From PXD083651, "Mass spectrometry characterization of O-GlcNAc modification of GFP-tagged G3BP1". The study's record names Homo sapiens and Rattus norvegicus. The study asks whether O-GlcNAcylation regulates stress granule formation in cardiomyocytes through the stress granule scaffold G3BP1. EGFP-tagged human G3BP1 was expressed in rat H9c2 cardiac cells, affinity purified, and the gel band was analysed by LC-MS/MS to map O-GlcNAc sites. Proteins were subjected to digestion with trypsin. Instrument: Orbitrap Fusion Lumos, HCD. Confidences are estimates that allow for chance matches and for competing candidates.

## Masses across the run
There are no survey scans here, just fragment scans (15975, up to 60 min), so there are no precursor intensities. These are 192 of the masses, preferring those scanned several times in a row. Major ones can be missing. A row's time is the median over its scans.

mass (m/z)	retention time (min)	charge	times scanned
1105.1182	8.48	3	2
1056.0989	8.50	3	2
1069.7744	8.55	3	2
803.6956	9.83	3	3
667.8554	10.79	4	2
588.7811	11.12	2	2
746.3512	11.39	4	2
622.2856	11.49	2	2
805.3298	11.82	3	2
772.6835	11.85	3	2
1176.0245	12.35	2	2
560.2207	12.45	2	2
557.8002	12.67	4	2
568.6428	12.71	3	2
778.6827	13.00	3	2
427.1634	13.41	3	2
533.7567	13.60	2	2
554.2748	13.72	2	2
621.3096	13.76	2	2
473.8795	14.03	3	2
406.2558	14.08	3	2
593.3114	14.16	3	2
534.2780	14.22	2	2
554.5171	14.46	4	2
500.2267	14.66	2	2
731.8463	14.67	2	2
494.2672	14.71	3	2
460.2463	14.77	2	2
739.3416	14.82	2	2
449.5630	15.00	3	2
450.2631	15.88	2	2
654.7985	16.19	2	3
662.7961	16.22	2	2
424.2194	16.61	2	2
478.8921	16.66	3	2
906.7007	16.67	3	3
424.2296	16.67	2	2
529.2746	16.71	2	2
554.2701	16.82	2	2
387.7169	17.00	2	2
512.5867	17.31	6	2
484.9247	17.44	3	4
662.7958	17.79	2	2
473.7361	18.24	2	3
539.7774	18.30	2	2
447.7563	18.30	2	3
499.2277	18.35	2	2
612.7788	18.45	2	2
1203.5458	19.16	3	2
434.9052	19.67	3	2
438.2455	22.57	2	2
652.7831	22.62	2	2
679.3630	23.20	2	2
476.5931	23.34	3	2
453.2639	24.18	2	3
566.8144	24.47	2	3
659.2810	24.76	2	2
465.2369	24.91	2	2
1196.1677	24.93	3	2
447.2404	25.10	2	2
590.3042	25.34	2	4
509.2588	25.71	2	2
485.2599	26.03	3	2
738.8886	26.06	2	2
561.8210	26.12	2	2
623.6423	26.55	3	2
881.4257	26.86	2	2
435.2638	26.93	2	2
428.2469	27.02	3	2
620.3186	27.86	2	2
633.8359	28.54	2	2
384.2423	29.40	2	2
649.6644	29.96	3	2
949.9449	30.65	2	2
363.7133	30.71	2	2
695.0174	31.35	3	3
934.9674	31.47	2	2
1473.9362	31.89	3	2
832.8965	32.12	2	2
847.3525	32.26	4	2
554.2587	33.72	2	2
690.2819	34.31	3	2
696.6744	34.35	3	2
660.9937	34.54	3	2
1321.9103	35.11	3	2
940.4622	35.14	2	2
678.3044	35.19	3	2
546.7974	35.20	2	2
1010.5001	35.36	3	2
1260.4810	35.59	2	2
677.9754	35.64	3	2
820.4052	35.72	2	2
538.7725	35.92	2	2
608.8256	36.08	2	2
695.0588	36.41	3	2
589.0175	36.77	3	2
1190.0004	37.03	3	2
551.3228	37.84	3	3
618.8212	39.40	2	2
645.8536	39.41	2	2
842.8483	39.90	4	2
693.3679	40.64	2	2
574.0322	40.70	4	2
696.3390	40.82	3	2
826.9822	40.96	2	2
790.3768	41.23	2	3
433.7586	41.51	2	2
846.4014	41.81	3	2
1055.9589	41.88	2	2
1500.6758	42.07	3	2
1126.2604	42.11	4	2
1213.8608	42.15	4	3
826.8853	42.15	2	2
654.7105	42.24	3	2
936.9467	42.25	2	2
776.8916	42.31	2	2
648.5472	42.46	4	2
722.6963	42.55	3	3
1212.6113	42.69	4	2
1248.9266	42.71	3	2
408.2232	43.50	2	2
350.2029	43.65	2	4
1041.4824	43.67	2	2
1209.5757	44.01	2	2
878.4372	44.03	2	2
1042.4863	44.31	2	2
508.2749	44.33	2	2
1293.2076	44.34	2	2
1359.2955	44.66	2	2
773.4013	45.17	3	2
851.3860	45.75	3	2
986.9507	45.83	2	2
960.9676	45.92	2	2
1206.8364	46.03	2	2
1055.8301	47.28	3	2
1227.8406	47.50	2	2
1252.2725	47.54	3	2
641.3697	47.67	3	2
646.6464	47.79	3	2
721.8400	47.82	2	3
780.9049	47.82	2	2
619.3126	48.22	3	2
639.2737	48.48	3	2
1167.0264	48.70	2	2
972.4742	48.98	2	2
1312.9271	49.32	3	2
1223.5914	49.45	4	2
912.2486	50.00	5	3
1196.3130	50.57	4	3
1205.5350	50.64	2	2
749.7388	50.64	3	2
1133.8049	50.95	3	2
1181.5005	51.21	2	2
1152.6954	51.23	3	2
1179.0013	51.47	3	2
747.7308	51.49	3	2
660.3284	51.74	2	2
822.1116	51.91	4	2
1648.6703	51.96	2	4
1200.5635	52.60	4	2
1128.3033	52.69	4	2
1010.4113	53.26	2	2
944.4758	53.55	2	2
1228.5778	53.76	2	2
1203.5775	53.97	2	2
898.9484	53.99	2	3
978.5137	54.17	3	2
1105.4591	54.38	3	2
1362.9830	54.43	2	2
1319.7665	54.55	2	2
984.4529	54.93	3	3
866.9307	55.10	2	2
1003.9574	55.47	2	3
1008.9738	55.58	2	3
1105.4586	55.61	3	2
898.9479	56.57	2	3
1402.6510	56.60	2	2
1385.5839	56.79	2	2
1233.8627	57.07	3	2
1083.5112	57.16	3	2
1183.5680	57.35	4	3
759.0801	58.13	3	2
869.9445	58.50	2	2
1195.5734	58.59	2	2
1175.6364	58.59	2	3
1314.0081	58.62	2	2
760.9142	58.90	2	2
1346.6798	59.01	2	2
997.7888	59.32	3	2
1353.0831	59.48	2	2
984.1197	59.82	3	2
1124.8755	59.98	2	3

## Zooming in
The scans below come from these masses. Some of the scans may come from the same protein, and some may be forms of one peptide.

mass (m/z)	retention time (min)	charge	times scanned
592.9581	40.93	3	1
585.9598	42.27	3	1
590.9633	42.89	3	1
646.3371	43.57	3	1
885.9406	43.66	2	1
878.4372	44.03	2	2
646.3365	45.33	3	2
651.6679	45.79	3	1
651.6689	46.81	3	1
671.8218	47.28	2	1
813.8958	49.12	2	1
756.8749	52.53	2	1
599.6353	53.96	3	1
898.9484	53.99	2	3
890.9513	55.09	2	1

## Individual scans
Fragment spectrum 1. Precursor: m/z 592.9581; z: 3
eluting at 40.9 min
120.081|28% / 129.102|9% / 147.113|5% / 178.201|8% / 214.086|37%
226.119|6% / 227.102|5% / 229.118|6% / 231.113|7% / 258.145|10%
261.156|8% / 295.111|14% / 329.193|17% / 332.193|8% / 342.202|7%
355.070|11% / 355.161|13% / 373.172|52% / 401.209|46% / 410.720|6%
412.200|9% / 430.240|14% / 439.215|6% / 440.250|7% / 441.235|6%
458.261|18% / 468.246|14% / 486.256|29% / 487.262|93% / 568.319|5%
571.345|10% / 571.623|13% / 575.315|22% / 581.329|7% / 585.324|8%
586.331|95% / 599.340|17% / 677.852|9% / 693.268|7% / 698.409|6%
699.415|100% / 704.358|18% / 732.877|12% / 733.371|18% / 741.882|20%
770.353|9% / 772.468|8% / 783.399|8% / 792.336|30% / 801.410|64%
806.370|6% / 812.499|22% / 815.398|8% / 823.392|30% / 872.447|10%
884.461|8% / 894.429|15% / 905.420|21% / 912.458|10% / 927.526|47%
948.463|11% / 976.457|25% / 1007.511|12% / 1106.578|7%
Sequence: unknown

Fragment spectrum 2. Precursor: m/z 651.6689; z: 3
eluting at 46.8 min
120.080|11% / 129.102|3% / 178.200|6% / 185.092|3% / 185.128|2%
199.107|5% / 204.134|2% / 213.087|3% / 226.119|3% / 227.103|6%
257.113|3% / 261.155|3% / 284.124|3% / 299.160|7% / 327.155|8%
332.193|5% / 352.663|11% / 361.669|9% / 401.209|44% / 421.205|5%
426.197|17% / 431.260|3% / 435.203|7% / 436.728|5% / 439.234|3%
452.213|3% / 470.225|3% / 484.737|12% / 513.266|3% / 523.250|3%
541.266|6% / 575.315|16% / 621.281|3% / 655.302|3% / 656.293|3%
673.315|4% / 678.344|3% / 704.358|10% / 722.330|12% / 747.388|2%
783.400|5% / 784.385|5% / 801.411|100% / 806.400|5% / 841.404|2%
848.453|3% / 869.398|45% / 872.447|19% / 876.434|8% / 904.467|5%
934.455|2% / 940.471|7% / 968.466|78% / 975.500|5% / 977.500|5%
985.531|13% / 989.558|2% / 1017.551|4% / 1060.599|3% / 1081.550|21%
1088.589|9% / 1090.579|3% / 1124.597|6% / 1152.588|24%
Sequence: [Acetyl]-RFM[Oxidation]QTFVLAPEGSVANK (prob. 0.75)
Explained peaks:
* 261.155 = y2
* 332.193 = y3
* 431.260 = y4
* 575.315 = y6
* 704.358 = y7
* 801.411 = y8
* 401.209 = y8(2+)
* 872.447 = y9
* 436.728 = y9(2+)
* 985.531 = y10
* 621.281 = b4
* 722.330 = b5
* 361.669 = b5(2+)
* 869.398 = b6
* 435.203 = b6(2+)
* 968.466 = b7
* 484.737 = b7(2+)
* 1081.550 = b8
* 1152.588 = b9
* 129.102 = y1-H2O
* 783.400 = y8-H2O
* 784.385 = y8-NH3
* 352.663 = b5-H2O(2+)
* 426.197 = b6-H2O(2+)
* 904.467 = b7-CH4SO
* 1017.551 = b8-CH4SO
* 1088.589 = b9-CH4SO
* 841.404 = a6
* 940.471 = a7
* 1124.597 = a9
* 185.128 = int. LA
* 199.107 = int. PE-CO
* 227.103 = int. PE
* 284.124 = int. PEG
* 470.225 = int. PEGSV
* 541.266 = int. PEGSVA
* 120.080 = imm. F

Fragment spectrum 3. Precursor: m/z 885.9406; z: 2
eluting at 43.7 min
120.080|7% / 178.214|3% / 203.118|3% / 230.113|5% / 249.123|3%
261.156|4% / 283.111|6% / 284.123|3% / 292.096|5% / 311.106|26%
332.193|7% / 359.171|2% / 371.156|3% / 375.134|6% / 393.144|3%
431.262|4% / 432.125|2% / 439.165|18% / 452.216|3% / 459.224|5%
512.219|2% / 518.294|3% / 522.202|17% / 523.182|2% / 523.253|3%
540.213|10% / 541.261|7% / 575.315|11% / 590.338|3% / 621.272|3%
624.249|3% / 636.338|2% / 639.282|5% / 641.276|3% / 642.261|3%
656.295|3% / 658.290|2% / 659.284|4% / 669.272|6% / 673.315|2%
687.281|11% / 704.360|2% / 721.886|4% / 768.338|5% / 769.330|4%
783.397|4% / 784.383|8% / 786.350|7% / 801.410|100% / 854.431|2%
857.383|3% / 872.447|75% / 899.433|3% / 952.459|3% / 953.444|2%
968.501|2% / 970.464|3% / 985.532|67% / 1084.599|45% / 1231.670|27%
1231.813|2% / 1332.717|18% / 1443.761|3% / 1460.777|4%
Sequence: FM[Dioxidation]QTFVLAPEGSVANK (prob. 0.90)
Explained peaks:
* 261.156 = y2
* 332.193 = y3
* 431.262 = y4
* 518.294 = y5
* 575.315 = y6
* 704.360 = y7
* 801.410 = y8
* 872.447 = y9
* 985.532 = y10
* 1084.599 = y11
* 1231.670 = y12
* 1332.717 = y13
* 1460.777 = y14
* 311.106 = b2
* 439.165 = b3
* 540.213 = b4
* 687.281 = b5
* 786.350 = b6
* 899.433 = b7
* 970.464 = b8
* 783.397 = y8-H2O
* 784.383 = y8-NH3
* 854.431 = y9-H2O
* 968.501 = y10-NH3
* 1443.761 = y14-NH3
* 721.886 = y14-H2O(2+)
* 522.202 = b4-H2O
* 523.182 = b4-NH3
* 669.272 = b5-H2O
* 768.338 = b6-H2O
* 769.330 = b6-NH3
* 952.459 = b8-H2O
* 953.444 = b8-NH3
* 283.111 = a2
* 512.219 = a4
* 659.284 = a5
* 230.113 = int. QT
* 249.123 = int. TF
* 284.123 = int. PEG
* 292.096 = int. M[Dioxidation]Q
* 371.156 = int. PEGS
* 375.134 = int. M[Dioxidation]QT-H2O
* 393.144 = int. M[Dioxidation]QT
* 541.261 = int. PEGSVA
* 120.080 = imm. F

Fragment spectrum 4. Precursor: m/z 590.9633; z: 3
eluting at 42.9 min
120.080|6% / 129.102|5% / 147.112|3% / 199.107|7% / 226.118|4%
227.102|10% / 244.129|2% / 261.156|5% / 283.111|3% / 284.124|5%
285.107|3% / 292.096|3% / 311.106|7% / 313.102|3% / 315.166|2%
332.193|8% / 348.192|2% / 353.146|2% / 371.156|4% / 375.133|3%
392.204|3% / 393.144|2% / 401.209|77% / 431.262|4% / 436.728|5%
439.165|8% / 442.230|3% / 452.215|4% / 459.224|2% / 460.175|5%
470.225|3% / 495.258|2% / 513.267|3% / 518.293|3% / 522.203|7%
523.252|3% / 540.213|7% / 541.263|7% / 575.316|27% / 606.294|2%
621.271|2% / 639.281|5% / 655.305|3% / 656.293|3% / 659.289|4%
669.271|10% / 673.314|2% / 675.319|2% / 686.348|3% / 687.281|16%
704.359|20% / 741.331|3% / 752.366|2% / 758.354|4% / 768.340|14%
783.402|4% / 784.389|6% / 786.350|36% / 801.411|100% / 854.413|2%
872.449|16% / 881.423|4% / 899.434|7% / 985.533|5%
Same neutral mass as scan 3, in a different charge state. Shared peaks include that scan's y3, y4, y5, y6, y7, y8, y9 and y10.
Sequence: FM[Dioxidation]QTFVLAPEGSVANK (prob. 0.90)
Explained peaks:
* 147.112 = y1
* 261.156 = y2
* 332.193 = y3
* 431.262 = y4
* 518.293 = y5
* 575.316 = y6
* 704.359 = y7
* 801.411 = y8
* 401.209 = y8(2+)
* 872.449 = y9
* 436.728 = y9(2+)
* 985.533 = y10
* 311.106 = b2
* 439.165 = b3
* 540.213 = b4
* 687.281 = b5
* 786.350 = b6
* 899.434 = b7
* 129.102 = y1-H2O
* 244.129 = y2-NH3
* 315.166 = y3-NH3
* 686.348 = y7-H2O
* 783.402 = y8-H2O
* 784.389 = y8-NH3
* 392.204 = y8-H2O(2+)
* 522.203 = b4-H2O
* 669.271 = b5-H2O
* 768.340 = b6-H2O
* 881.423 = b7-H2O
* 283.111 = a2
* 659.289 = a5
* 758.354 = a6
* 199.107 = int. PE-CO
* 227.102 = int. PE
* 284.124 = int. PEG
* 292.096 = int. M[Dioxidation]Q
* 348.192 = int. TFV
* 371.156 = int. PEGS
* 375.133 = int. M[Dioxidation]QT-H2O
* 393.144 = int. M[Dioxidation]QT
* 470.225 = int. PEGSV
* 541.263 = int. PEGSVA
* 120.080 = imm. F

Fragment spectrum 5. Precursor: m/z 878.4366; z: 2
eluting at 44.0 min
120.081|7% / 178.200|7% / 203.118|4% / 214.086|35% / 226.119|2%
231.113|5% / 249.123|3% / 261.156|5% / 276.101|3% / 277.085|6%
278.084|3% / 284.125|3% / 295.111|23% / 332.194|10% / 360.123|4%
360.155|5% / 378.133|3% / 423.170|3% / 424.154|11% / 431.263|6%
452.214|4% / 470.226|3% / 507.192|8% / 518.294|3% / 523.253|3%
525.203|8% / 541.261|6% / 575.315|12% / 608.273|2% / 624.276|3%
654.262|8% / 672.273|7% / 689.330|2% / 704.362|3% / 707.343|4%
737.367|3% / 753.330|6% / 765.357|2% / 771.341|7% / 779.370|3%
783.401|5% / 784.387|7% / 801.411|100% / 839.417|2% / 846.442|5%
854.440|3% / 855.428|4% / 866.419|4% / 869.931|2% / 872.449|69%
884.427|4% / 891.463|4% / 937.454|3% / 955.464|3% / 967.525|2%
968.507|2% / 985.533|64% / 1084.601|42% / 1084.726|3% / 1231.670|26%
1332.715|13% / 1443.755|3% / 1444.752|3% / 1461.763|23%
Against scan 3, the neutral mass is about 15.01 Da lighter. Recurring here: that scan's y6, y7, y8, y9, y10, y11, y12 and y13. Shifted by that mass: scan 3's b3 to 424.154, b4 to 525.203, b5 to 672.273, b6 to 771.341, b7 to 884.427.
Sequence: FM[Oxidation]Q[Deamidated]TFVLAPEGSVANK (prob. 0.99)
Explained peaks:
* 261.156 = y2
* 332.194 = y3
* 431.263 = y4
* 518.294 = y5
* 575.315 = y6
* 704.362 = y7
* 801.411 = y8
* 872.449 = y9
* 985.533 = y10
* 1084.601 = y11
* 1231.670 = y12
* 1332.715 = y13
* 1461.763 = y14
* 295.111 = b2
* 424.154 = b3
* 525.203 = b4
* 672.273 = b5
* 771.341 = b6
* 884.427 = b7
* 955.464 = b8
* 783.401 = y8-H2O
* 784.387 = y8-NH3
* 854.440 = y9-H2O
* 855.428 = y9-NH3
* 967.525 = y10-H2O
* 968.507 = y10-NH3
* 1443.755 = y14-H2O
* 231.113 = b2-CH4SO
* 360.155 = b3-CH4SO
* 507.192 = b4-H2O
* 608.273 = b5-CH4SO
* 654.262 = b5-H2O
* 707.343 = b6-CH4SO
* 753.330 = b6-H2O
* 866.419 = b7-H2O
* 891.463 = b8-CH4SO
* 937.454 = b8-H2O
* 846.442 = p-CH4SO(2+)
* 869.931 = p-NH3(2+)
* 249.123 = int. TF
* 277.085 = int. M[Oxidation]Q[Deamidated]
* 284.125 = int. PEG
* 360.123 = int. M[Oxidation]Q[Deamidated]T-H2O
* 378.133 = int. M[Oxidation]Q[Deamidated]T
* 470.226 = int. PEGSV
* 541.261 = int. PEGSVA
* 120.081 = imm. F
* 1444.752 = y14-H2O+i

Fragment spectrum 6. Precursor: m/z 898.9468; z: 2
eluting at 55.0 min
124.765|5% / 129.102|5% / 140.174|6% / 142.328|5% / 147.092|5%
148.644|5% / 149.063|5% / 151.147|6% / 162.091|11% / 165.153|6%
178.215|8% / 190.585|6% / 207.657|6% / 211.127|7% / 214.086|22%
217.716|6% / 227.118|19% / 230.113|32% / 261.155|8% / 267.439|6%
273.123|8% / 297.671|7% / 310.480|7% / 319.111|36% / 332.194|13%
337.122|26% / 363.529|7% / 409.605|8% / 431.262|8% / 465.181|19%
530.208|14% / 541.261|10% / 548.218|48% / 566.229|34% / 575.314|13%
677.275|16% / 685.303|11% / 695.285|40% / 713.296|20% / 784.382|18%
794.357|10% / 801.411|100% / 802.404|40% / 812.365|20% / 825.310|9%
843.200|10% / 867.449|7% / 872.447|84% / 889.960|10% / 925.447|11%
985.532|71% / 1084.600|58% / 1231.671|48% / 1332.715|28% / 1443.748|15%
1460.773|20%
Relative to scan 5, this peptide measures about 41.02 Da heavier. Recurring here: that scan's y4, y6, y8, y9, y10, y11, y12 and y13. Shifted by that mass: that scan's b3 to 465.181, b4 to 566.229, b5 to 713.296, b6 to 812.365, b7 to 925.447.
Sequence: [Acetyl]-FM[Oxidation]QTFVLAPEGSVANK (prob. 0.85)
Explained peaks:
* 261.155 = y2
* 332.194 = y3
* 431.262 = y4
* 575.314 = y6
* 801.411 = y8
* 872.447 = y9
* 985.532 = y10
* 1084.600 = y11
* 1231.671 = y12
* 1332.715 = y13
* 1460.773 = y14
* 337.122 = b2
* 465.181 = b3
* 566.229 = b4
* 713.296 = b5
* 812.365 = b6
* 925.447 = b7
* 129.102 = y1-H2O
* 784.382 = y8-NH3
* 1443.748 = y14-NH3
* 273.123 = b2-CH4SO
* 319.111 = b2-H2O
* 548.218 = b4-H2O
* 695.285 = b5-H2O
* 794.357 = b6-H2O
* 162.091 = a1
* 685.303 = a5
* 230.113 = int. QT
* 541.261 = int. PEGSVA

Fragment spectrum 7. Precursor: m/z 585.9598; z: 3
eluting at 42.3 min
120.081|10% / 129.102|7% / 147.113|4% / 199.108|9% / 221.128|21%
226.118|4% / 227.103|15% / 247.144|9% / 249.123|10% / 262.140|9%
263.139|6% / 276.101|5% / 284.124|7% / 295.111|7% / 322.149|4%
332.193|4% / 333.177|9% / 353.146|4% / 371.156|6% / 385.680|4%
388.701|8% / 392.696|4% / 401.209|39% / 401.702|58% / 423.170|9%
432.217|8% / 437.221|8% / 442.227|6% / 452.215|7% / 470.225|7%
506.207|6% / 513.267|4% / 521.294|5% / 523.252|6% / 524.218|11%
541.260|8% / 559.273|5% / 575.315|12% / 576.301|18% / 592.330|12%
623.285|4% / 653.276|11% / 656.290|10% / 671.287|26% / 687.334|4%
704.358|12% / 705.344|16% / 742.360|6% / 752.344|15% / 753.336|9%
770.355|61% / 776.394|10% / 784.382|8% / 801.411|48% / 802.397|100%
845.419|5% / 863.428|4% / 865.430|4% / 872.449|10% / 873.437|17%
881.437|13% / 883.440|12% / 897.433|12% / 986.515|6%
Sequence: FM[Oxidation]QTFVLAPEGSVAN[Deamidated]K (prob. 0.99)
Explained peaks:
* 147.113 = y1
* 262.140 = y2
* 333.177 = y3
* 576.301 = y6
* 705.344 = y7
* 802.397 = y8
* 401.702 = y8(2+)
* 873.437 = y9
* 437.221 = y9(2+)
* 986.515 = y10
* 295.111 = b2
* 423.170 = b3
* 524.218 = b4
* 671.287 = b5
* 770.355 = b6
* 883.440 = b7
* 129.102 = y1-H2O
* 559.273 = y6-NH3
* 687.334 = y7-H2O
* 784.382 = y8-H2O
* 392.696 = y8-H2O(2+)
* 506.207 = b4-H2O
* 653.276 = b5-H2O
* 752.344 = b6-H2O
* 865.430 = b7-H2O
* 742.360 = a6
* 199.108 = int. PE-CO
* 221.128 = int. TF-CO
* 227.103 = int. PE
* 247.144 = int. FV
* 249.123 = int. TF
* 276.101 = int. M[Oxidation]Q
* 284.124 = int. PEG
* 371.156 = int. PEGS
* 470.225 = int. PEGSV
* 541.260 = int. PEGSVA
* 120.081 = imm. F

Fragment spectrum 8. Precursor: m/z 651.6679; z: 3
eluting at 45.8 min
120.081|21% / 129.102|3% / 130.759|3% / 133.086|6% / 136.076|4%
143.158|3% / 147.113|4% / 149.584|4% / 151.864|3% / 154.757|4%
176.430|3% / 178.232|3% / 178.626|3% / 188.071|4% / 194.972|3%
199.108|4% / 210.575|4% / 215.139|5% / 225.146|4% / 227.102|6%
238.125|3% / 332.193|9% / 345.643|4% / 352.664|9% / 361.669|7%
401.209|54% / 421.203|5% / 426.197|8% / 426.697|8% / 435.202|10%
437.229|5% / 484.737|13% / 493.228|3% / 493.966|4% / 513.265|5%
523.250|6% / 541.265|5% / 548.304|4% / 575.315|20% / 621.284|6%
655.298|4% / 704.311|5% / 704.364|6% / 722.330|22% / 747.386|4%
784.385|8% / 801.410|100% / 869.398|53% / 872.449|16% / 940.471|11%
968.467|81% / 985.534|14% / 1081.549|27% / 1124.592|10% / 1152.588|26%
Relative to scan 6, the neutral mass is about 156.10 Da heavier. Shared peaks include scan 6's y3, y6, y8, y9 and y10. Moved by the same mass: scan 6's b2 to 493.228 (b3 here), b3 to 621.284 (b4 here), b4 to 722.330 (b5 here), b5 to 869.398 (b6 here), b6 to 968.467 (b7 here).
Sequence: [Acetyl]-RFM[Oxidation]QTFVLAPEGSVANK (prob. 0.85)
Explained peaks:
* 147.113 = y1
* 332.193 = y3
* 575.315 = y6
* 704.364 = y7
* 801.410 = y8
* 401.209 = y8(2+)
* 872.449 = y9
* 985.534 = y10
* 493.228 = b3
* 621.284 = b4
* 722.330 = b5
* 361.669 = b5(2+)
* 869.398 = b6
* 435.202 = b6(2+)
* 968.467 = b7
* 484.737 = b7(2+)
* 1081.549 = b8
* 1152.588 = b9
* 129.102 = y1-H2O
* 784.385 = y8-NH3
* 352.664 = b5-H2O(2+)
* 426.197 = b6-H2O(2+)
* 940.471 = a7
* 1124.592 = a9
* 199.108 = int. PE-CO
* 227.102 = int. PE
* 541.265 = int. PEGSVA
* 120.081 = imm. F
* 426.697 = b6-H2O(2+)+i

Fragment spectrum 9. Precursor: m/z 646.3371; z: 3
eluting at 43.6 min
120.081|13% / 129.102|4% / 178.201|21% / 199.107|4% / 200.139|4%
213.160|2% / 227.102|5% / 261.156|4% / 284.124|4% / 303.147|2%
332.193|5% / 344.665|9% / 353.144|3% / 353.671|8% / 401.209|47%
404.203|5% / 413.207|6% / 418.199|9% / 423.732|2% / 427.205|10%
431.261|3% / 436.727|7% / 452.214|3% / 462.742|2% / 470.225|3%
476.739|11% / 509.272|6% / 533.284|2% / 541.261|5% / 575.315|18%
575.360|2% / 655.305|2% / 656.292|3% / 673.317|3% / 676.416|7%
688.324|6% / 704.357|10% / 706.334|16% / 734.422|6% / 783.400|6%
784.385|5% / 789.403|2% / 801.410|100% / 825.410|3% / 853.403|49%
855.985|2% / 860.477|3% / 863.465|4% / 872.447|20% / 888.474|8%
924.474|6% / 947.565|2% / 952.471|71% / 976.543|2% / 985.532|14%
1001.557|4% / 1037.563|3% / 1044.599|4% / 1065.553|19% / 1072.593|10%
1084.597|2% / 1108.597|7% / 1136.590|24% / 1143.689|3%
Compared with scan 8, the neutral mass is about 15.99 Da lighter. Shared peaks include that scan's y3, y6, y7, y8, y8(2+), y9 and y10. Moved by the same mass, divided by the ion's charge: that scan's b5 to 706.334, b5(2+) to 353.671, b6 to 853.403, b6(2+) to 427.205, b7 to 952.471.
Sequence: [Delta:H(2)C(2)]-RFM[Oxidation]QTFVLAPEGSVANK (prob. 0.80)
Explained peaks:
* 261.156 = y2
* 332.193 = y3
* 431.261 = y4
* 575.315 = y6
* 704.357 = y7
* 801.410 = y8
* 401.209 = y8(2+)
* 872.447 = y9
* 436.727 = y9(2+)
* 985.532 = y10
* 1084.597 = y11
* 303.147 = b4(2+)
* 706.334 = b5
* 353.671 = b5(2+)
* 853.403 = b6
* 427.205 = b6(2+)
* 952.471 = b7
* 476.739 = b7(2+)
* 1065.553 = b8
* 533.284 = b8(2+)
* 1136.590 = b9
* 129.102 = y1-H2O
* 783.400 = y8-H2O
* 784.385 = y8-NH3
* 688.324 = b5-H2O
* 344.665 = b5-H2O(2+)
* 789.403 = b6-CH4SO
* 418.199 = b6-H2O(2+)
* 888.474 = b7-CH4SO
* 1001.557 = b8-CH4SO
* 1072.593 = b9-CH4SO
* 825.410 = a6
* 924.474 = a7
* 1037.563 = a8
* 1108.597 = a9
* 199.107 = int. PE-CO
* 213.160 = int. VL
* 227.102 = int. PE
* 284.124 = int. PEG
* 470.225 = int. PEGSV
* 541.261 = int. PEGSVA
* 120.081 = imm. F

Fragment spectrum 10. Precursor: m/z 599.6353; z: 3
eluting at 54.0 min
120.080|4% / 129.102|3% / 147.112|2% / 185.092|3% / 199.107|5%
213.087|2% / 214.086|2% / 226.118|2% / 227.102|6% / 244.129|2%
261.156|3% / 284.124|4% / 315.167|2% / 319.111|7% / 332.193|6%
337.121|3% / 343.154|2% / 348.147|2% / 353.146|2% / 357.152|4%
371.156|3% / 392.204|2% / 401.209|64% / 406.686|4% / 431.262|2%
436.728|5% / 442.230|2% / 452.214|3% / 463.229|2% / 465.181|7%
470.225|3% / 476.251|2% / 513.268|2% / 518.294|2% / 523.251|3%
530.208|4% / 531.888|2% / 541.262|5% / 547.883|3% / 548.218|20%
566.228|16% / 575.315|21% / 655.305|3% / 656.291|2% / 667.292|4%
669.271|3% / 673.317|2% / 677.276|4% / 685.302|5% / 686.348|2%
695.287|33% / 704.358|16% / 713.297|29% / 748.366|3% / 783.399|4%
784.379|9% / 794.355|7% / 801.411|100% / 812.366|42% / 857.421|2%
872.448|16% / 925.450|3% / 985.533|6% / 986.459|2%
Same neutral mass as scan 6, at another charge. The peaks in common include that scan's b7, y2, y3, y4, y6, y8, y9 and y10.
Sequence: [Acetyl]-FM[Oxidation]QTFVLAPEGSVANK (prob. 0.90)
Explained peaks:
* 147.112 = y1
* 261.156 = y2
* 332.193 = y3
* 431.262 = y4
* 518.294 = y5
* 575.315 = y6
* 704.358 = y7
* 801.411 = y8
* 401.209 = y8(2+)
* 872.448 = y9
* 436.728 = y9(2+)
* 985.533 = y10
* 337.121 = b2
* 465.181 = b3
* 566.228 = b4
* 713.297 = b5
* 812.366 = b6
* 925.450 = b7
* 129.102 = y1-H2O
* 244.129 = y2-NH3
* 315.167 = y3-NH3
* 686.348 = y7-H2O
* 783.399 = y8-H2O
* 784.379 = y8-NH3
* 392.204 = y8-H2O(2+)
* 319.111 = b2-H2O
* 548.218 = b4-H2O
* 695.287 = b5-H2O
* 748.366 = b6-CH4SO
* 794.355 = b6-H2O
* 685.302 = a5
* 199.107 = int. PE-CO
* 227.102 = int. PE
* 284.124 = int. PEG
* 371.156 = int. PEGS
* 470.225 = int. PEGSV
* 476.251 = int. QTFV
* 541.262 = int. PEGSVA
* 120.080 = imm. F

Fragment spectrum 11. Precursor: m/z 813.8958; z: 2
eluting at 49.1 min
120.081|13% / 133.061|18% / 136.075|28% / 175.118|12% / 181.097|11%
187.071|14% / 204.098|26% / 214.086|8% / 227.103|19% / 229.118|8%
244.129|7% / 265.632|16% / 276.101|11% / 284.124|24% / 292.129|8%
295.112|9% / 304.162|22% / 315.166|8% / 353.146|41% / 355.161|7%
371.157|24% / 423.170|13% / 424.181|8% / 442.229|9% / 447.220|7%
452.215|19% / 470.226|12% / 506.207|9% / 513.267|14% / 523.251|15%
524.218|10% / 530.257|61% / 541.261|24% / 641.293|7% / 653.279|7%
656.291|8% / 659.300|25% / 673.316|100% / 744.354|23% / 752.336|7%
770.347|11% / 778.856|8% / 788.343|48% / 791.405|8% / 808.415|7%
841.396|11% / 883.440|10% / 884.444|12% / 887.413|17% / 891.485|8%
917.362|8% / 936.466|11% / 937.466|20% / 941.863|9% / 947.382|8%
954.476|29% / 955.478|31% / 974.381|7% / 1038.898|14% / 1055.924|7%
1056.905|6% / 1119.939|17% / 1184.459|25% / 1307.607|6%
Against scan 7, this peptide measures about 129.08 Da lighter. Recurring here: scan 7's b2, b3, b4, b6 and b7. Moved by the same mass: that scan's y2 to 133.061 (y1 here), y3 to 204.098 (y2 here), y6 to 447.220 (y5 here), y8 to 673.316 (y7 here), y9 to 744.354 (y8 here).
Sequence: FM[Oxidation]QTFVLAPEGSVAN (prob. 0.99)
Explained peaks:
* 133.061 = y1
* 204.098 = y2
* 447.220 = y5
* 673.316 = y7
* 744.354 = y8
* 295.112 = b2
* 423.170 = b3
* 524.218 = b4
* 770.347 = b6
* 883.440 = b7
* 954.476 = b8
* 187.071 = y2-NH3
* 656.291 = y7-NH3
* 506.207 = b4-H2O
* 653.279 = b5-H2O
* 936.466 = b8-H2O
* 1307.607 = b12-NH3
* 244.129 = int. GSV
* 284.124 = int. PEG
* 315.166 = int. GSVA
* 355.161 = int. APEG
* 371.157 = int. PEGS
* 470.226 = int. PEGSV
* 541.261 = int. PEGSVA
* 120.081 = imm. F
* 955.478 = b8+i

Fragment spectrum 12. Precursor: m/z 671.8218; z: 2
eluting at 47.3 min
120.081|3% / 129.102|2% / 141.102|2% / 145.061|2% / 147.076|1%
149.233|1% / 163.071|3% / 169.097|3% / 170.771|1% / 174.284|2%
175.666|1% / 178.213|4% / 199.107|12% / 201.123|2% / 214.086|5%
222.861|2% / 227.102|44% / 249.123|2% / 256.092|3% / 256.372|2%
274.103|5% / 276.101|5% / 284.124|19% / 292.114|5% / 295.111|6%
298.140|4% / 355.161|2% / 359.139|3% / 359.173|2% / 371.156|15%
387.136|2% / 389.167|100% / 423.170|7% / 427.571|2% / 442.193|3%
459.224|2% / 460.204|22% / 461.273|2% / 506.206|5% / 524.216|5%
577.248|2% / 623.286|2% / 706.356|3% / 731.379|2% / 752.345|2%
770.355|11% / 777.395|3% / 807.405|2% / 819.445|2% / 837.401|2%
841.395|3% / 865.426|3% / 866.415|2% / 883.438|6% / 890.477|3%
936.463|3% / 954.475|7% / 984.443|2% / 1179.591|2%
Against scan 11, the neutral mass is about 284.15 Da lighter. Shared peaks include that scan's b2, b3, b4, b6, b7 and b8. Moved by the same mass: scan 11's y5 to 163.071 (y2 here), y7 to 389.167 (y4 here), y8 to 460.204 (y5 here).
Sequence: FM[Oxidation]QTFVLAPEGS (prob. 0.99)
Explained peaks:
* 163.071 = y2
* 292.114 = y3
* 389.167 = y4
* 460.204 = y5
* 295.111 = b2
* 423.170 = b3
* 524.216 = b4
* 770.355 = b6
* 883.438 = b7
* 954.475 = b8
* 145.061 = y2-H2O
* 274.103 = y3-H2O
* 371.156 = y4-H2O
* 442.193 = y5-H2O
* 359.173 = b3-CH4SO
* 506.206 = b4-H2O
* 706.356 = b6-CH4SO
* 752.345 = b6-H2O
* 819.445 = b7-CH4SO
* 865.426 = b7-H2O
* 866.415 = b7-NH3
* 890.477 = b8-CH4SO
* 936.463 = b8-H2O
* 141.102 = int. AP-CO
* 169.097 = int. AP
* 199.107 = int. PE-CO
* 227.102 = int. PE
* 249.123 = int. TF
* 276.101 = int. M[Oxidation]Q
* 284.124 = int. PEG
* 298.140 = int. APE
* 355.161 = int. APEG
* 461.273 = int. TFVL
* 120.081 = imm. F

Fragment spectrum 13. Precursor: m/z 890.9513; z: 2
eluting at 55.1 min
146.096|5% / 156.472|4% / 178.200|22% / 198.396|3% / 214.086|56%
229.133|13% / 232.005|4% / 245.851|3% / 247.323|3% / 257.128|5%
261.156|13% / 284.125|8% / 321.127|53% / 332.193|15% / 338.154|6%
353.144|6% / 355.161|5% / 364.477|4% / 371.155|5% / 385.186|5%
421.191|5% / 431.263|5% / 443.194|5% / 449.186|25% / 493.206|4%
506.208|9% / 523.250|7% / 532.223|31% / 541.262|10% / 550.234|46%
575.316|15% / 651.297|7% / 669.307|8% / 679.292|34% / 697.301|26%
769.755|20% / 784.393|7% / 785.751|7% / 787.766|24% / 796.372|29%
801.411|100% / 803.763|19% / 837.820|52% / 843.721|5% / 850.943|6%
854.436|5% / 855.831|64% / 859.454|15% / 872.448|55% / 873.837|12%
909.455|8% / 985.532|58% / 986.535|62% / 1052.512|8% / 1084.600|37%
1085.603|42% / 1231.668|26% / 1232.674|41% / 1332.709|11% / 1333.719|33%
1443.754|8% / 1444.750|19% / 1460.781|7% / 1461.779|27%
Against scan 6, the neutral mass is about 15.99 Da lighter. Shared peaks include that scan's y6, y8, y9, y10, y11, y12, y13 and y14. Moved by the same mass: that scan's b2 to 321.127, b3 to 449.186, b4 to 550.234, b5 to 697.301, b6 to 796.372.
Sequence: [Acetyl]-FMQTFVLAPEGSVANK (prob. 0.85)
Explained peaks:
* 261.156 = y2
* 332.193 = y3
* 431.263 = y4
* 575.316 = y6
* 801.411 = y8
* 872.448 = y9
* 985.532 = y10
* 1084.600 = y11
* 1231.668 = y12
* 1332.709 = y13
* 1460.781 = y14
* 321.127 = b2
* 449.186 = b3
* 550.234 = b4
* 697.301 = b5
* 796.372 = b6
* 909.455 = b7
* 854.436 = y9-H2O
* 1443.754 = y14-NH3
* 532.223 = b4-H2O
* 679.292 = b5-H2O
* 421.191 = a3
* 669.307 = a5
* 284.125 = int. PEG
* 355.161 = int. APEG
* 371.155 = int. PEGS
* 541.262 = int. PEGSVA
* 986.535 = y10+i
* 1085.603 = y11+i

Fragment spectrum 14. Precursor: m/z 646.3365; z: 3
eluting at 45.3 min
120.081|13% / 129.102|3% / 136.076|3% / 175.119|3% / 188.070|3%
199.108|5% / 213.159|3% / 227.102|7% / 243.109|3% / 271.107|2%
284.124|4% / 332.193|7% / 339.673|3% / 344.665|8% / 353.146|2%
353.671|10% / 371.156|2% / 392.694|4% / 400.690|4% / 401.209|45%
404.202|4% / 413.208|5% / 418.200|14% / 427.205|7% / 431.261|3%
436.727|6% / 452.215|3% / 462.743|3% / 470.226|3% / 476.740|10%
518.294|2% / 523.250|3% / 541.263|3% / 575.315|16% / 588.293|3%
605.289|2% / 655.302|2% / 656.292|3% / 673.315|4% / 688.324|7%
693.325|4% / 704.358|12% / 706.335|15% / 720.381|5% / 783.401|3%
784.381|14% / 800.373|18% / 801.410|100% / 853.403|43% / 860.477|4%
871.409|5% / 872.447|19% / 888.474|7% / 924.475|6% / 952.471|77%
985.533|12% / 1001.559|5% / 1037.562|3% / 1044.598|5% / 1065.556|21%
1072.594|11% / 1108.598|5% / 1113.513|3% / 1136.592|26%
Compared with scan 8, this peptide measures about 15.99 Da lighter. The peaks in common include that scan's y3, y6, y7, y8, y8(2+), y9 and y10. Shifted by that mass, divided by the ion's charge: scan 8's b4 to 605.289, b5 to 706.335, b5(2+) to 353.671, b6 to 853.403, b6(2+) to 427.205.
Sequence: [Acetyl]-RFMQTFVLAPEGSVANK (prob. 0.75)
Explained peaks:
* 332.193 = y3
* 431.261 = y4
* 518.294 = y5
* 575.315 = y6
* 704.358 = y7
* 801.410 = y8
* 401.209 = y8(2+)
* 872.447 = y9
* 436.727 = y9(2+)
* 985.533 = y10
* 605.289 = b4
* 706.335 = b5
* 353.671 = b5(2+)
* 853.403 = b6
* 427.205 = b6(2+)
* 952.471 = b7
* 476.740 = b7(2+)
* 1065.556 = b8
* 1136.592 = b9
* 129.102 = y1-H2O
* 783.401 = y8-H2O
* 784.381 = y8-NH3
* 392.694 = y8-NH3(2+)
* 688.324 = b5-H2O
* 344.665 = b5-H2O(2+)
* 418.200 = b6-H2O(2+)
* 924.475 = a7
* 1037.562 = a8
* 1108.598 = a9
* 199.108 = int. PE-CO
* 213.159 = int. VL
* 227.102 = int. PE
* 284.124 = int. PEG
* 371.156 = int. PEGS
* 470.226 = int. PEGSV
* 541.263 = int. PEGSVA
* 120.081 = imm. F

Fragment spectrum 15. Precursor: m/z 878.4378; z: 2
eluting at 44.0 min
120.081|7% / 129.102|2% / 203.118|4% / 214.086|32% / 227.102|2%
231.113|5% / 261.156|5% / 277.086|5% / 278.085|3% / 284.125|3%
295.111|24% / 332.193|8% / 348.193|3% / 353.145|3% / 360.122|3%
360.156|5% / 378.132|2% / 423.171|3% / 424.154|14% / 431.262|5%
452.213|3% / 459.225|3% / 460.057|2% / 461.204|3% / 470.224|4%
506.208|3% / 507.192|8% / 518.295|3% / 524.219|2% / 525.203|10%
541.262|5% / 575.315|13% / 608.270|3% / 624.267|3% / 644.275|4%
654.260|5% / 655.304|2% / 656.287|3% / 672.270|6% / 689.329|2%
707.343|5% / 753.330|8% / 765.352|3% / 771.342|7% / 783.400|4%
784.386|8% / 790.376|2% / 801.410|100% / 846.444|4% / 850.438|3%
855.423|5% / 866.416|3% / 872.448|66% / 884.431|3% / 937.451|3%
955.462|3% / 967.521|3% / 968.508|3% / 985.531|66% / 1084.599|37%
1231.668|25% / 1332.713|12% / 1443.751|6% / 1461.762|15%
The same precursor as scan 5 and at about the same time. Recurring here: scan 5's y6, y8, y9, y10, y11, y12, y13 and y14.
Sequence: FM[Oxidation]Q[Deamidated]TFVLAPEGSVANK (prob. 0.99)
Explained peaks:
* 261.156 = y2
* 332.193 = y3
* 431.262 = y4
* 518.295 = y5
* 575.315 = y6
* 801.410 = y8
* 872.448 = y9
* 985.531 = y10
* 1084.599 = y11
* 1231.668 = y12
* 1332.713 = y13
* 1461.762 = y14
* 295.111 = b2
* 424.154 = b3
* 525.203 = b4
* 672.270 = b5
* 771.342 = b6
* 884.431 = b7
* 955.462 = b8
* 129.102 = y1-H2O
* 783.400 = y8-H2O
* 784.386 = y8-NH3
* 855.423 = y9-NH3
* 967.521 = y10-H2O
* 968.508 = y10-NH3
* 1443.751 = y14-H2O
* 231.113 = b2-CH4SO
* 360.156 = b3-CH4SO
* 461.204 = b4-CH4SO
* 507.192 = b4-H2O
* 608.270 = b5-CH4SO
* 654.260 = b5-H2O
* 707.343 = b6-CH4SO
* 753.330 = b6-H2O
* 866.416 = b7-H2O
* 937.451 = b8-H2O
* 644.275 = a5
* 227.102 = int. PE
* 277.086 = int. M[Oxidation]Q[Deamidated]
* 284.125 = int. PEG
* 348.193 = int. TFV
* 360.122 = int. M[Oxidation]Q[Deamidated]T-H2O
* 378.132 = int. M[Oxidation]Q[Deamidated]T
* 470.224 = int. PEGSV
* 541.262 = int. PEGSVA
* 120.081 = imm. F

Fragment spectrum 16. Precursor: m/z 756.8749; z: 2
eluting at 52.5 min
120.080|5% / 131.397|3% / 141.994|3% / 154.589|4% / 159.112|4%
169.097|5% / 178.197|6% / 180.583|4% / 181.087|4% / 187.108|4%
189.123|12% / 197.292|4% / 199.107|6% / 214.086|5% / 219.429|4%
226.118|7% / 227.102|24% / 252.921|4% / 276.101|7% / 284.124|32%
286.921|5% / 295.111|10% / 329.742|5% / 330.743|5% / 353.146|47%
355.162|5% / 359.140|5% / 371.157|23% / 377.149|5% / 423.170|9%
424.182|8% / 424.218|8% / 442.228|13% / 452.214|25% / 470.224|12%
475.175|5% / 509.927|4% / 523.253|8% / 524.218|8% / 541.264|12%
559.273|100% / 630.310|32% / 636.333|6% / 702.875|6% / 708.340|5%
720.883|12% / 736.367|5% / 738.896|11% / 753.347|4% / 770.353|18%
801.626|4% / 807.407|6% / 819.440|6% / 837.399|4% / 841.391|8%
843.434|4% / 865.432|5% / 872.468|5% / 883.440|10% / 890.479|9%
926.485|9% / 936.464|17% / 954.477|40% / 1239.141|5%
Relative to scan 11, this peptide measures about 114.04 Da lighter. The peaks in common include that scan's b2, b3, b4, b6, b7 and b8. Shifted by that mass: scan 11's y7 to 559.273 (y6 here), y8 to 630.310 (y7 here).
Sequence: FM[Oxidation]QTFVLAPEGSVA (prob. 0.99)
Explained peaks:
* 189.123 = y2
* 559.273 = y6
* 630.310 = y7
* 295.111 = b2
* 423.170 = b3
* 524.218 = b4
* 770.353 = b6
* 883.440 = b7
* 954.477 = b8
* 541.264 = y6-H2O
* 819.440 = b7-CH4SO
* 865.432 = b7-H2O
* 890.479 = b8-CH4SO
* 936.464 = b8-H2O
* 926.485 = a8
* 284.124 = int. PEG
* 355.162 = int. APEG
* 359.140 = int. M[Oxidation]QT-H2O
* 371.157 = int. PEGS
* 377.149 = int. M[Oxidation]QT
* 470.224 = int. PEGSV
* 120.080 = imm. F

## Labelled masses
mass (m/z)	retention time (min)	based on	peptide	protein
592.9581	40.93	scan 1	unassigned	-
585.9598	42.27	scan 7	FM[Oxidation]QTFVLAPEGSVAN[Deamidated]K	G3BP1
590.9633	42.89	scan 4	FM[Dioxidation]QTFVLAPEGSVANK	G3BP1
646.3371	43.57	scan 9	[Delta:H(2)C(2)]-RFM[Oxidation]QTFVLAPEGSVANK (uncertain)	G3BP1, if the peptide is right
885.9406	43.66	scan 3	FM[Dioxidation]QTFVLAPEGSVANK	G3BP1
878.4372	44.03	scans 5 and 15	FM[Oxidation]Q[Deamidated]TFVLAPEGSVANK	G3BP1
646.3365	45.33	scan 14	[Acetyl]-RFMQTFVLAPEGSVANK (uncertain)	G3BP1, if the peptide is right
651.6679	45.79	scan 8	[Acetyl]-RFM[Oxidation]QTFVLAPEGSVANK	G3BP1
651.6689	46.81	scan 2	[Acetyl]-RFM[Oxidation]QTFVLAPEGSVANK (uncertain)	G3BP1, if the peptide is right
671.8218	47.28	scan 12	FM[Oxidation]QTFVLAPEGS	G3BP1 (or a close relative)
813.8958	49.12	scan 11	FM[Oxidation]QTFVLAPEGSVAN	G3BP1
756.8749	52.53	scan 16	FM[Oxidation]QTFVLAPEGSVA	G3BP1
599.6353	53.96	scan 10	[Acetyl]-FM[Oxidation]QTFVLAPEGSVANK	G3BP1
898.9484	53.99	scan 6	[Acetyl]-FM[Oxidation]QTFVLAPEGSVANK	G3BP1
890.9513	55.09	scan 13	[Acetyl]-FMQTFVLAPEGSVANK	G3BP1

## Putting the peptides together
- Scans 3, 4, 5, 6, 7, 8, 10, 11, 12, 13, 15 and 16: 5 peptides of Ras GTPase-activating protein-binding protein 1 (G3BP1, Q13283, Homo sapiens). These scans cover residues 107-123 of its 466 residues. 1 of the peptides could also come from a close relative. Scans 2, 9 and 14 may belong here too.